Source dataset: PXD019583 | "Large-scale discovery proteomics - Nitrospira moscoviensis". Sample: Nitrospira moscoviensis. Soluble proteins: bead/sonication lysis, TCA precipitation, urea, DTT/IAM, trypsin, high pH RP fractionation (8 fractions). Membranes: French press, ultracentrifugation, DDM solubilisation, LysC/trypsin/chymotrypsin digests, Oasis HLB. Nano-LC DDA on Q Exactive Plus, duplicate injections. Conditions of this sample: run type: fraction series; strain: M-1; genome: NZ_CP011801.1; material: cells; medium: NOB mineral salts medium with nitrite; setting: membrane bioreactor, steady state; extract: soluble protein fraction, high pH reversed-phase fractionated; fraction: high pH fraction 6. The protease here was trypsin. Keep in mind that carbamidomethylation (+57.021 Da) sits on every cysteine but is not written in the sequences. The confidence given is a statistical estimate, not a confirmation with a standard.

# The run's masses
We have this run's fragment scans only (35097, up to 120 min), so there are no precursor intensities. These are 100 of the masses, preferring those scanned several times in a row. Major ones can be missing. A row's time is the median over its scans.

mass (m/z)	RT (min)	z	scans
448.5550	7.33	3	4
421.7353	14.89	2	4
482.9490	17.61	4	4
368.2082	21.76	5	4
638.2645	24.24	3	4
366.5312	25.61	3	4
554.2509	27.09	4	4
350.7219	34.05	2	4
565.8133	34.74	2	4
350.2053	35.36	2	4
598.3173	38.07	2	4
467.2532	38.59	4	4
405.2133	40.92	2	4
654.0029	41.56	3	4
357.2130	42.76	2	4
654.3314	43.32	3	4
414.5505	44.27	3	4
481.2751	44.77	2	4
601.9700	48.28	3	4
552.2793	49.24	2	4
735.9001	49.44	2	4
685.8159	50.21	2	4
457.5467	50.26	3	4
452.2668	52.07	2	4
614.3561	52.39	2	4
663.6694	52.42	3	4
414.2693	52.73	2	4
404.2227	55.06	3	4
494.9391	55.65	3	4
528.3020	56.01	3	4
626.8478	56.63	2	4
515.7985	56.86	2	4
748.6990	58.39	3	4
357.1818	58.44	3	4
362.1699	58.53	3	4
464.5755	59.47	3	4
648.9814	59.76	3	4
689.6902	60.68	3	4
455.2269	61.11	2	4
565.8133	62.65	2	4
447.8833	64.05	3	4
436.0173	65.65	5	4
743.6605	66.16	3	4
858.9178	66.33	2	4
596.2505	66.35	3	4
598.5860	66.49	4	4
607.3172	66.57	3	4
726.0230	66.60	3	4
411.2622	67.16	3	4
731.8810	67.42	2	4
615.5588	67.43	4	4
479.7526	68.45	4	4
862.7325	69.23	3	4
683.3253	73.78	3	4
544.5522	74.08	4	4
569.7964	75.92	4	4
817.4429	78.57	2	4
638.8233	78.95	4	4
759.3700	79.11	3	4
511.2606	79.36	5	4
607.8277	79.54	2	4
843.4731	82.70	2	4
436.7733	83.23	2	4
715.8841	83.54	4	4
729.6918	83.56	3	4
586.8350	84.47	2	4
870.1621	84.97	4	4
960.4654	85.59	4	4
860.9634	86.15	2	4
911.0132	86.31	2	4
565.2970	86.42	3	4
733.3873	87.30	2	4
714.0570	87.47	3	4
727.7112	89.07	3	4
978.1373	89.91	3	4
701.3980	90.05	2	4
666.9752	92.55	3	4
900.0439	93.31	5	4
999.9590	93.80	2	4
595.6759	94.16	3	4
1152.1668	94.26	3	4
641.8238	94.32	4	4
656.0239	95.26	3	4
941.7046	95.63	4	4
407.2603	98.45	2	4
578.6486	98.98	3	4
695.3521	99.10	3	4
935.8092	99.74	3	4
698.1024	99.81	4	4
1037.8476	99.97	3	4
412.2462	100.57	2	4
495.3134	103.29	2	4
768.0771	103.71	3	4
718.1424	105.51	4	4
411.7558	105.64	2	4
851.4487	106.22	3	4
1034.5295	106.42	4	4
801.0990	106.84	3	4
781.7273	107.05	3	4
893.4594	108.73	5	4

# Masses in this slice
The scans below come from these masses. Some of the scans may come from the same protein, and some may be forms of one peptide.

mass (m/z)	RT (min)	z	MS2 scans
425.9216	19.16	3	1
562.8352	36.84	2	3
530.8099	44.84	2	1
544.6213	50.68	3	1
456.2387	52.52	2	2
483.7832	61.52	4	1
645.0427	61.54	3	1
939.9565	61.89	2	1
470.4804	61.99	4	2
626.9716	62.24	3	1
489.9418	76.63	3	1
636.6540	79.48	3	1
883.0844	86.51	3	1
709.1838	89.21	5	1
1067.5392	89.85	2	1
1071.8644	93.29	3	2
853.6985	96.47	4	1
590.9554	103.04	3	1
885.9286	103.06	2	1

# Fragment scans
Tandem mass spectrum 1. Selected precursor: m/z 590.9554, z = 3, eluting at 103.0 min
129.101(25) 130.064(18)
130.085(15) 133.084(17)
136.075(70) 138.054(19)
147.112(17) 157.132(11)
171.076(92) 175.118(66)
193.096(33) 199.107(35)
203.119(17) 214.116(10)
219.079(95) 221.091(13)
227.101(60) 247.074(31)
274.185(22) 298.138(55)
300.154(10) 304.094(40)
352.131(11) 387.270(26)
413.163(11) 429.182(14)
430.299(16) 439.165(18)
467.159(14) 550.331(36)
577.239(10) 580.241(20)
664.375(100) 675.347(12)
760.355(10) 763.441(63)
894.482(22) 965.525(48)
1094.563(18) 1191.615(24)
Matched peaks:
y1	175.118
y2	274.185
y3	387.270
y4	550.331
y5	664.375
y6	763.441
y7	894.482
y8	965.525
y9	1094.563
y10	1191.615
b2	247.074
b3	304.094
b4	467.159
b5	580.241
a2	219.079
a4	439.165
int GY-28	193.096
int PE-28	199.107
int VN	214.116
int GY	221.091
int PE	227.101
int PEA	298.138
int MGY	352.131
int PEAM	429.182
imm(Y)	136.075
Top hit: DMGYLPEAMVNYLVR (confident, 99%)
From: Glutamate--tRNA ligase (gltX, A0A0K2GIC9)

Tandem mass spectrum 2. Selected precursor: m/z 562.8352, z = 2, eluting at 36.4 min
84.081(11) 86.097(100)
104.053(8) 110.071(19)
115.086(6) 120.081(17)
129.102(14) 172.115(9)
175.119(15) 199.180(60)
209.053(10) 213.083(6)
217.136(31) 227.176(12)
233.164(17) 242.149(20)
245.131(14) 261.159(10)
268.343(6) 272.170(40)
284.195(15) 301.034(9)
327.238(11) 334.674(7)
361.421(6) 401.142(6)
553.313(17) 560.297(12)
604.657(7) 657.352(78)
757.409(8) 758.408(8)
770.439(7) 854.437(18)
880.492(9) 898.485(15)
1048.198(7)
Matched peaks:
y6	560.297
y7	657.352
y8	770.439
y10	898.485
b2	227.176
b3	284.195
y1-18	129.102
y10-18	880.492
a2	199.180
int IGA	242.149
imm(K-17)	84.081
imm(L/I)	86.097
Top hit: LIGALPPGATSK (probable, 90%)
From: Putative periplasmic serine endoprotease DegP-like (NITMOv2_2058, A0A0K2GC01)

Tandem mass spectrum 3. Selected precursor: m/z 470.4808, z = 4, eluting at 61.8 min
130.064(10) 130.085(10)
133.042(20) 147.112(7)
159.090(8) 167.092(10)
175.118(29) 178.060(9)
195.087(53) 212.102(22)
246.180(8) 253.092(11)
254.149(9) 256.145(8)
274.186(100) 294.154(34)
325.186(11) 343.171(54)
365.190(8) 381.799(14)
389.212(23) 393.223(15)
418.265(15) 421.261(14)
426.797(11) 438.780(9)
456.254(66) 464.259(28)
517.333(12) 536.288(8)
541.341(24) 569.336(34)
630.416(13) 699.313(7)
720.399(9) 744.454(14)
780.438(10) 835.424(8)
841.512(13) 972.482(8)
Matched peaks:
y1	175.118
y2	274.186
y3	389.212
y6	720.399
y7	835.424
y8	972.482
b2	195.087
b3	294.154
b4	393.223
b5	464.259
a2	167.092
int HD	253.092
imm(C(cam))	133.042
imm(W)	159.090
Top hit: GHVVACPWHDLAFDVR (confident, 99%)
From: Putative 2Fe-2S ferredoxin (NITMOv2_4488, A0A0K2GJR2)
Likely also present: RADLIPNLVATVK, charge 3, m/z 470.62; its peaks: y1 147.112, y2 246.180, b3 343.171, y4 418.265, b4 456.254, y5 517.333, b5 569.336, y6 630.416, y7 744.454, y8 841.512

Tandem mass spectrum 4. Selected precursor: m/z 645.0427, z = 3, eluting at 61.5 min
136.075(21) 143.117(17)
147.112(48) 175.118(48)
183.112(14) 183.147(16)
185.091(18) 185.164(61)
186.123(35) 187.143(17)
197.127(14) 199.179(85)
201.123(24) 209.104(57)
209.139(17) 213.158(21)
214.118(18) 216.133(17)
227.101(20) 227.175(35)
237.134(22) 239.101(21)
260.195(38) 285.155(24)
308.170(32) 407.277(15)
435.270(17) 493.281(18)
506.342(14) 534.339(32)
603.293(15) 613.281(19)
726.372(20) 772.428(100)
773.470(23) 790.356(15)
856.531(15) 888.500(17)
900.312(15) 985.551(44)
Matched peaks:
y1	147.112
y2	260.195
y3^2+	187.143
y7	773.470
y8	888.500
y9	985.551
y9^2+	493.281
b2	227.175
b4	435.270
b5	534.339
a2	199.179
a4	407.277
a5	506.342
int AHV	308.170
int PDTDLA	613.281
Top hit: LIAHVIGKDPDTDLALLK picked at isotope +1 (confident, 99%)
From: Putative periplasmic serine endoprotease DegP-like (NITMOv2_2058, A0A0K2GC01)

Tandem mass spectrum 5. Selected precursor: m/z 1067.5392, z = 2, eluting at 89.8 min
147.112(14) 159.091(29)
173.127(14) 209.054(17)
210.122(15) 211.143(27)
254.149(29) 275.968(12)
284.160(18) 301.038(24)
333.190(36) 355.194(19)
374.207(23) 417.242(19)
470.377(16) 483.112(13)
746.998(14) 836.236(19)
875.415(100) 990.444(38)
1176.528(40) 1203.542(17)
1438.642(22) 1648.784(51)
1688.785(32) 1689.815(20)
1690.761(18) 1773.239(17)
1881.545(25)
Matched peaks:
y3	417.242
y8	875.415
y9	990.444
y10	1176.528
y12	1438.642
y14	1648.784
b3-18	254.149
int PI	211.143
int PIY	374.207
imm(W)	159.091
Top hit: LASLTPIYVWN[+0.9840]GANTDLER (probable, 90%)
From: Tll0287-like domain-containing protein (NITMOv2_1038, A0A0K2G9E0)

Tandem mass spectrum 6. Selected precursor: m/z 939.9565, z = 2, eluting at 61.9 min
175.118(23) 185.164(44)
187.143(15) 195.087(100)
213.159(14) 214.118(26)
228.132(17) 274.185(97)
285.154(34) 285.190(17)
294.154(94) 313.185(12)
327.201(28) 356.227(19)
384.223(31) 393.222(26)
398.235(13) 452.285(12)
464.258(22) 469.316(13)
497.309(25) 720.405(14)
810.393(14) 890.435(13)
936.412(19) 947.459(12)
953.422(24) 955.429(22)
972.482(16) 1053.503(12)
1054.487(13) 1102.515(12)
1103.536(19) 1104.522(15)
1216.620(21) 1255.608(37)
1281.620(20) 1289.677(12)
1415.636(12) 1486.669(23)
The same neutral mass as scan 3, at another charge and at about the same time. The peaks in common include scan 3's b2, b3, b4, b5, y1, y2, y6 and y8.
Matched peaks:
y1	175.118
y2	274.185
y6	720.405
y8	972.482
y10	1255.608
y11	1415.636
y12	1486.669
b2	195.087
b3	294.154
b4	393.222
b5	464.258
Top hit: GHVVACPWHDLAFDVR (confident, 99%)
From: Putative 2Fe-2S ferredoxin (NITMOv2_4488, A0A0K2GJR2)

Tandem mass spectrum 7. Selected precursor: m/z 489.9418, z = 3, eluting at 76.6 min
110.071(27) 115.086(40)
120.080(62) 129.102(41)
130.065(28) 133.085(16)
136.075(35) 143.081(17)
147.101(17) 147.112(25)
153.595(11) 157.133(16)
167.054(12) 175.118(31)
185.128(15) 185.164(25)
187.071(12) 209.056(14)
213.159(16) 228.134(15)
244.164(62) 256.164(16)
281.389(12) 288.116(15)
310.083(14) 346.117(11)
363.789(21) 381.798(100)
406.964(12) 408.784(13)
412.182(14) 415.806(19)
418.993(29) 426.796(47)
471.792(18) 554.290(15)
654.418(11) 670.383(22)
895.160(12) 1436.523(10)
Matched peaks:
y1	147.112
y2	244.164
y6	670.383
b2	143.081
y1-18	129.102
y5-17	554.290
b5-18	412.182
a2	115.086
int AIA	256.164
Top hit: AATDAIAALVQQAPK (probable, 90%)
From: 6-phosphofructokinase (NITMOv2_1057, A0A0K2G961)

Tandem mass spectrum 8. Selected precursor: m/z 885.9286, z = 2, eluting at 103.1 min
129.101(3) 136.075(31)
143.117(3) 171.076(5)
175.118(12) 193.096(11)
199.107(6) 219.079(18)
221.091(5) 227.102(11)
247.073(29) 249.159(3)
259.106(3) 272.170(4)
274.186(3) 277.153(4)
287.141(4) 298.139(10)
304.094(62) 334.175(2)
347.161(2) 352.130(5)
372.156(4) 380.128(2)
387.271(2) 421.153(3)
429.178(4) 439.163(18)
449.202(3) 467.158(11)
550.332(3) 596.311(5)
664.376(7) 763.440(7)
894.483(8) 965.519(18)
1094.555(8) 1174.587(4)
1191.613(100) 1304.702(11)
The same neutral mass as scan 1, in a different charge state and at about the same time. Shared peaks include scan 1's y3, y4, y5, y6, y7, y8, y9 and y10.
Matched peaks:
y1	175.118
y2	274.186
y3	387.271
y4	550.332
y5	664.376
y6	763.440
y7	894.483
y8	965.519
y9	1094.555
y10	1191.613
y10^2+	596.311
y11	1304.702
b2	247.073
b3	304.094
b4	467.158
y10-17	1174.587
a2	219.079
a4	439.163
int GY-28	193.096
int PE-28	199.107
int GY	221.091
int PE	227.102
int YL-28	249.159
int YL	277.153
int PEA	298.139
int GYL	334.175
int MGY	352.130
int PEAM	429.178
imm(Y)	136.075
Top hit: DMGYLPEAMVNYLVR (confident, 99%)
From: Glutamate--tRNA ligase (gltX, A0A0K2GIC9)

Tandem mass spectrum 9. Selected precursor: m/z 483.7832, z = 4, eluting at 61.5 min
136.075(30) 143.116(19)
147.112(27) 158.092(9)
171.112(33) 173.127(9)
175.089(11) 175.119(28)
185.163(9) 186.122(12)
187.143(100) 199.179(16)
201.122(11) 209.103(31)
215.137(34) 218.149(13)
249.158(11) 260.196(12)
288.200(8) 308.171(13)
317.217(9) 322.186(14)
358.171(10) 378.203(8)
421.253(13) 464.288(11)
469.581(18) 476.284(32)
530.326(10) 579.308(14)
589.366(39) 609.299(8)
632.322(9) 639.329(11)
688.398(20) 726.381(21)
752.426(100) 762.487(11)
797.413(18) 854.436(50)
Matched peaks:
y1	147.112
y2	260.196
y3^2+	187.143
a2	199.179
Top hit: LIAHVIGKDPDTDLALLK (possible, 60%)
From: Putative periplasmic serine endoprotease DegP-like (NITMOv2_2058, A0A0K2GC01), if the peptide is right

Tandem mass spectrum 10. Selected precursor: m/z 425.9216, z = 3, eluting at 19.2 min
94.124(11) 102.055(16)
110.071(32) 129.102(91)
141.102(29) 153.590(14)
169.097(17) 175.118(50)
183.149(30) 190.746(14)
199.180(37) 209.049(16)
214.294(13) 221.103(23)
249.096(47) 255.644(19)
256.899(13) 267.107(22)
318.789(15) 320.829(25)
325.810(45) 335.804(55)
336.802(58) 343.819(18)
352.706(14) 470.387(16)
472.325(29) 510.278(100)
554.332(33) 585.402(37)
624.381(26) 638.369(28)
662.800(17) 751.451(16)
Matched peaks:
y1	175.118
y4	510.278
y4^2+	255.644
y5	638.369
y6	751.451
y10^2+	554.332
b2	169.097
a2	141.102
imm(H)	110.071
Top hit: APIGSVLKPTHR (probable, 90%)
From: 6-phosphofructokinase (NITMOv2_1057, A0A0K2G961)

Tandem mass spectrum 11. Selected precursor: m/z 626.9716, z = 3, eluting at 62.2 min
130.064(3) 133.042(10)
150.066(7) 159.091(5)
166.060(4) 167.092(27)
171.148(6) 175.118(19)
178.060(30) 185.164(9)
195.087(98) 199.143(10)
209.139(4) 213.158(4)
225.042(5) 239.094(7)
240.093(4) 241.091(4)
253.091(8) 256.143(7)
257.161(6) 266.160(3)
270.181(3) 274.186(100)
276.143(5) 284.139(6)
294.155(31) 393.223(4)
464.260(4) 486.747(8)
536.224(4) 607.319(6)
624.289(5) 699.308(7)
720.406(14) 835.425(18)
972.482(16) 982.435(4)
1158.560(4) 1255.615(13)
The same neutral mass as scan 3, in a different charge state and at about the same time. Recurring here: scan 3's b3, b4, b5, y1, y2, y6, y7 and y8.
Matched peaks:
y1	175.118
y2	274.186
y5	607.319
y6	720.406
y7	835.425
y8	972.482
y8^2+	486.747
y9	1158.560
y10	1255.615
b2	195.087
b3	294.155
b4	393.223
b5	464.260
b6	624.289
y2-17	257.161
b3-18	276.143
a2	167.092
a3	266.160
int VV-28	171.148
int VV	199.143
int HD	253.091
int PW-28	256.143
int VVA	270.181
int PW	284.139
int PWHD	536.224
imm(C(cam))	133.042
imm(W)	159.091
Top hit: GHVVACPWHDLAFDVR (confident, 99%)
From: Putative 2Fe-2S ferredoxin (NITMOv2_4488, A0A0K2GJR2)

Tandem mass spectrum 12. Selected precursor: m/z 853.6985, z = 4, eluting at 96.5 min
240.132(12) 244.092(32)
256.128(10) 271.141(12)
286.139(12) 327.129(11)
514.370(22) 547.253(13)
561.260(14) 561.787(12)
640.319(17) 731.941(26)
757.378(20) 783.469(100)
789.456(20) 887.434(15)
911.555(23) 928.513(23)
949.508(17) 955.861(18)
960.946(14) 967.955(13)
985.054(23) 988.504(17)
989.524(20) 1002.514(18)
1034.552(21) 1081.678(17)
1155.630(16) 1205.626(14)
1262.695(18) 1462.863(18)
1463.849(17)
Matched peaks:
y4	514.370
y7	783.469
y8	911.555
y10	1081.678
y15	1462.863
y15^2+	731.941
y16^2+	789.456
y22^2+	1155.630
b5	547.253
int GEG	244.092
int GVN	271.141
int EGV	286.139
Top hit: FGVNEGEGVLVNEVFDKDPAAAAGIKPGDIIIR picked at isotope +1 (likely, 70%); alternatively FGVN[+0.9840]EGEGVLVNEVFDKDPAAAAGIKPGDIIIR (unlikely, 15%); alternatively FGVNEGEGVLVN[+0.9840]EVFDKDPAAAAGIKPGDIIIR (unlikely, 5%)
From: Putative periplasmic serine endoprotease DegP-like (NITMOv2_2058, A0A0K2GC01)

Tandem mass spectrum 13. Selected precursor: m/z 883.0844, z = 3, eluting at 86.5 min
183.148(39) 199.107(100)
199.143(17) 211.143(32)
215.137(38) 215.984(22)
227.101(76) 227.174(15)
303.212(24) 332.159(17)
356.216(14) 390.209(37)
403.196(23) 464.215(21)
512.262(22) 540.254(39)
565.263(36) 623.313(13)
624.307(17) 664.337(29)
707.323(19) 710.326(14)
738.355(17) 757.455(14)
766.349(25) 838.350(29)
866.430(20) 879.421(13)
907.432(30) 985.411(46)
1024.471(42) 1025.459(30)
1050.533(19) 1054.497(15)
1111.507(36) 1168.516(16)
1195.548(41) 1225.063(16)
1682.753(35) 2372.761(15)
Matched peaks:
y4	464.215
y5	565.263
y6	664.337
y8	907.432
y9	1054.497
y15	1682.753
y20^2+	1111.507
b2	199.143
Top hit: VVPEPAYAHPLESSDFGWVTGMEK picked at isotope +1 (probable, 90%)
From: 6-phosphofructokinase (NITMOv2_1057, A0A0K2G961)

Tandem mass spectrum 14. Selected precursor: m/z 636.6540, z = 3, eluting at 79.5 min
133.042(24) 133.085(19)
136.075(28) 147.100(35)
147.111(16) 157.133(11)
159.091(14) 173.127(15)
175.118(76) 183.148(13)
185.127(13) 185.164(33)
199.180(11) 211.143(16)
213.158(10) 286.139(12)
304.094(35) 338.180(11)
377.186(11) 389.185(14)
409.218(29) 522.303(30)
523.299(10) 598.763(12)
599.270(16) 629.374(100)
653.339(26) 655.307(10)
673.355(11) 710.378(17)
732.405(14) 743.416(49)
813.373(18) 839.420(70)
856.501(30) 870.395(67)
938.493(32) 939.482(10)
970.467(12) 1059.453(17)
Matched peaks:
y1	175.118
y2	338.180
y3	409.218
y4	522.303
y5	653.339
y6	813.373
y7	870.395
b2	213.158
b6	710.378
b7	839.420
b8	938.493
a2	185.164
int LA-28	157.133
int LA	185.127
imm(C(cam))	133.042
imm(Y)	136.075
Top hit: LVERPDEVVGCMLAYR picked at isotope +1 (confident, 99%)
From: 6-phosphofructokinase (NITMOv2_1057, A0A0K2G961)

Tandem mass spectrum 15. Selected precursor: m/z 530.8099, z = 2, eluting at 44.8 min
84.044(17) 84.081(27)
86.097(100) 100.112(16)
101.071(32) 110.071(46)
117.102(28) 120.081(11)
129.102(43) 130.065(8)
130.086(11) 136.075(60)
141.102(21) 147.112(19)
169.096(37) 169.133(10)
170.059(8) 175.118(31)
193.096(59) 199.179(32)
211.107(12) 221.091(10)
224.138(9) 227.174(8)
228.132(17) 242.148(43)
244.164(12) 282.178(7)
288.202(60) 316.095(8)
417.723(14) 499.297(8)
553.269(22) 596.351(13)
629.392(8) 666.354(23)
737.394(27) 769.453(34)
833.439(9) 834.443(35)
Matched peaks:
y1	175.118
y4	553.269
y5	666.354
y6	737.394
y7	834.443
y7^2+	417.723
b2	227.174
a2	199.179
int LPA	282.178
imm(Q-17)	84.044
imm(L/I)	86.097
imm(Q)	101.071
imm(Y)	136.075
Top hit: ILPALYSQR (confident, 99%)
From: Methyltransferase domain-containing protein (NITMOv2_1702, A0A0K2GBY6)

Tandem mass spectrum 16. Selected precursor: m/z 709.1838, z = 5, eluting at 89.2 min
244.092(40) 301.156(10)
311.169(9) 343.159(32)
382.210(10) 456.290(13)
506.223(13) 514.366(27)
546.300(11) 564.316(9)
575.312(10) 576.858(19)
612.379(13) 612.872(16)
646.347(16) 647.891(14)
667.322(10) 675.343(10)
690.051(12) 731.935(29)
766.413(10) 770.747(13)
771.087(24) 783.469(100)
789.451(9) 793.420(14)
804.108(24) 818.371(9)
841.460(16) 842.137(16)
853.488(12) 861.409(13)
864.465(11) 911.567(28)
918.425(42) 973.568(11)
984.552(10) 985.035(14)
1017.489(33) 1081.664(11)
Matched peaks:
y4	514.366
y7	783.469
y8	911.567
y8^2+	456.290
y10	1081.664
y11^2+	576.858
y12^2+	612.379
y13^2+	647.891
y15^2+	731.935
y16^2+	789.451
y17^2+	853.488
y19^2+	984.552
y22^3+	770.747
y24^3+	841.460
b5	546.300
b6	675.343
b8	861.409
b9	918.425
b10	1017.489
int NE	244.092
int PAAA	311.169
int VNE	343.159
int FDKD	506.223
y22^3+ M+1	771.087
Top hit: KFGVNEGEGVLVNEVFDKDPAAAAGIKPGDIIIR picked at isotope +3 (probable, 95%)
From: Putative periplasmic serine endoprotease DegP-like (NITMOv2_2058, A0A0K2GC01)

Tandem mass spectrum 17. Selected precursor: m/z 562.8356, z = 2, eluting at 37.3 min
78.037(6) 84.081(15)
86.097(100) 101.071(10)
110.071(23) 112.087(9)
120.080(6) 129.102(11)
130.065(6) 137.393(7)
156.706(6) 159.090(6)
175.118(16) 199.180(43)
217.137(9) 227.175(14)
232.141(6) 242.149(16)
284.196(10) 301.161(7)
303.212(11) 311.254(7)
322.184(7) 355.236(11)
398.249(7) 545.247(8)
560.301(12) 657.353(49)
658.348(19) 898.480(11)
The same precursor as scan 2. The peaks in common include scan 2's b2, b3, y6 and y7.
Matched peaks:
y6	560.301
y7	657.353
b2	227.175
b3	284.196
b4	355.236
y1-18	129.102
a2	199.180
int IGA	242.149
imm(K-17)	84.081
imm(L/I)	86.097
Top hit: LIGALPPGATSK (probable, 90%)
From: Putative periplasmic serine endoprotease DegP-like (NITMOv2_2058, A0A0K2GC01)

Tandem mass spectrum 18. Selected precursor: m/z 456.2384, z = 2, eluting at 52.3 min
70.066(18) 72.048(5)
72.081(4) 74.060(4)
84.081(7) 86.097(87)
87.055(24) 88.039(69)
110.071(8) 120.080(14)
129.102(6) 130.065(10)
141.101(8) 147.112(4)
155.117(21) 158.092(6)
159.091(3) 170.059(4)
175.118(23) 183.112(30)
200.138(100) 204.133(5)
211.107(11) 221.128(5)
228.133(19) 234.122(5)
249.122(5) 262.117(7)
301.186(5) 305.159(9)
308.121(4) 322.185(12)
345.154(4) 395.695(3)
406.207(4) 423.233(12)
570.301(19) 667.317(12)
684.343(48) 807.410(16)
Matched peaks:
y1	175.118
y2	322.185
y3	423.233
y4	570.301
y5	684.343
b2	228.133
y1-17	158.092
y2-17	305.159
y3-17	406.207
y5-17	667.317
b2-17	211.107
a1	87.055
a2	200.138
int FT-28	221.128
int NF-28	234.122
int FT	249.122
int NF	262.117
imm(T)	74.060
imm(L/I)	86.097
imm(F)	120.080
Top hit: NLNFTFR (confident, 99%)
From: Tll0287-like domain-containing protein (NITMOv2_1038, A0A0K2G9E0)

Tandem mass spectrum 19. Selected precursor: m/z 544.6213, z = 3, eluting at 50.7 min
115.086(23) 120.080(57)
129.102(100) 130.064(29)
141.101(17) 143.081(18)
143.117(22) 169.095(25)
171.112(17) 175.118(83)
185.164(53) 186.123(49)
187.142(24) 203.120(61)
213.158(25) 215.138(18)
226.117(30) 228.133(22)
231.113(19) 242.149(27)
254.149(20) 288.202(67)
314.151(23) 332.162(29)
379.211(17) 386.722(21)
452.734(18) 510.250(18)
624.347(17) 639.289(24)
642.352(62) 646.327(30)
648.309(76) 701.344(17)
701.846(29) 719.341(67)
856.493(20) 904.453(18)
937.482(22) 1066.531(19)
Matched peaks:
y1	175.118
y3	379.211
y4	510.250
y5	639.289
y8	937.482
y9	1066.531
y11^2+	646.327
b2	213.158
y12-18^2+	701.344
y12-17^2+	701.846
a2	185.164
imm(F)	120.080
Top hit: VLQPQEGKIEMFGR (confident, 99%)
From: Hemin import ATP-binding protein HmuV (hmuV, A0A0K2GBK2)

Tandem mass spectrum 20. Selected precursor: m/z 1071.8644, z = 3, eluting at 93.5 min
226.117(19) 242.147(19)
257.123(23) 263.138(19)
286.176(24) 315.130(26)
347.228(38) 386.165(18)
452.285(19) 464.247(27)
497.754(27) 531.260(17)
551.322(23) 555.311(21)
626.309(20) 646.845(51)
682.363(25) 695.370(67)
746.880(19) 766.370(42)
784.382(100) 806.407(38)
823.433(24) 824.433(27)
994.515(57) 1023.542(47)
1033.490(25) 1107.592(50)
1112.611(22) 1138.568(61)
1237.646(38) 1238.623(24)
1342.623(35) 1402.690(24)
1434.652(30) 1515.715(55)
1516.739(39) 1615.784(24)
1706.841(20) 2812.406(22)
Matched peaks: no assignments
Top hit: none found

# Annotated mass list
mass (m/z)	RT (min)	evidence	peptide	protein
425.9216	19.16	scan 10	APIGSVLKPTHR	6-phosphofructokinase (A0A0K2G961)
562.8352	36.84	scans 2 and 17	LIGALPPGATSK	Putative periplasmic serine endoprotease DegP-like (A0A0K2GC01)
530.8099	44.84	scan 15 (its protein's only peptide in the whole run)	ILPALYSQR	Methyltransferase domain-containing protein (A0A0K2GBY6) (rests on one peptide)
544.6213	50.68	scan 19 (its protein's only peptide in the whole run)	VLQPQEGKIEMFGR	hmuV (rests on one peptide)
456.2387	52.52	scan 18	NLNFTFR	Tll0287-like domain-containing protein (A0A0K2G9E0)
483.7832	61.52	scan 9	LIAHVIGKDPDTDLALLK (uncertain)	Putative periplasmic serine endoprotease DegP-like (A0A0K2GC01), if the peptide is right
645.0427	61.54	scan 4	LIAHVIGKDPDTDLALLK picked at isotope +1	Putative periplasmic serine endoprotease DegP-like (A0A0K2GC01)
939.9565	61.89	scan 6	GHVVACPWHDLAFDVR	Putative 2Fe-2S ferredoxin (A0A0K2GJR2)
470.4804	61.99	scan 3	GHVVACPWHDLAFDVR	Putative 2Fe-2S ferredoxin (A0A0K2GJR2)
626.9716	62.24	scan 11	GHVVACPWHDLAFDVR	Putative 2Fe-2S ferredoxin (A0A0K2GJR2)
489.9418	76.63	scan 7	AATDAIAALVQQAPK	6-phosphofructokinase (A0A0K2G961)
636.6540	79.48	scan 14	LVERPDEVVGCMLAYR picked at isotope +1	6-phosphofructokinase (A0A0K2G961)
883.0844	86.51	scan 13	VVPEPAYAHPLESSDFGWVTGMEK picked at isotope +1	6-phosphofructokinase (A0A0K2G961)
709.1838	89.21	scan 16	KFGVNEGEGVLVNEVFDKDPAAAAGIKPGDIIIR picked at isotope +3	Putative periplasmic serine endoprotease DegP-like (A0A0K2GC01)
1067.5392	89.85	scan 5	LASLTPIYVWN[+0.9840]GANTDLER	Tll0287-like domain-containing protein (A0A0K2G9E0)
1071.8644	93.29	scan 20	not assigned	-
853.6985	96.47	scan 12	FGVNEGEGVLVNEVFDKDPAAAAGIKPGDIIIR picked at isotope +1 (uncertain)	Putative periplasmic serine endoprotease DegP-like (A0A0K2GC01)
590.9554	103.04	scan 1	DMGYLPEAMVNYLVR	gltX
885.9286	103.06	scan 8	DMGYLPEAMVNYLVR	gltX

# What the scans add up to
- Scans 2, 4, 12, 16 and 17: 4 peptides of Putative periplasmic serine endoprotease DegP-like (NITMOv2_2058, A0A0K2GC01). These scans cover residues 123-140, 276-309 and 324-335 of its 463 residues. Scan 9 may belong here too.
- Scans 5 and 18: 2 peptides of Tll0287-like domain-containing protein (NITMOv2_1038, A0A0K2G9E0). These scans cover residues 101-126 of its 197 residues.
- Scans 7, 10, 13 and 14: 4 peptides of 6-phosphofructokinase (NITMOv2_1057, A0A0K2G961). These scans cover residues 51-65, 111-122, 257-280 and 725-740 of its 776 residues.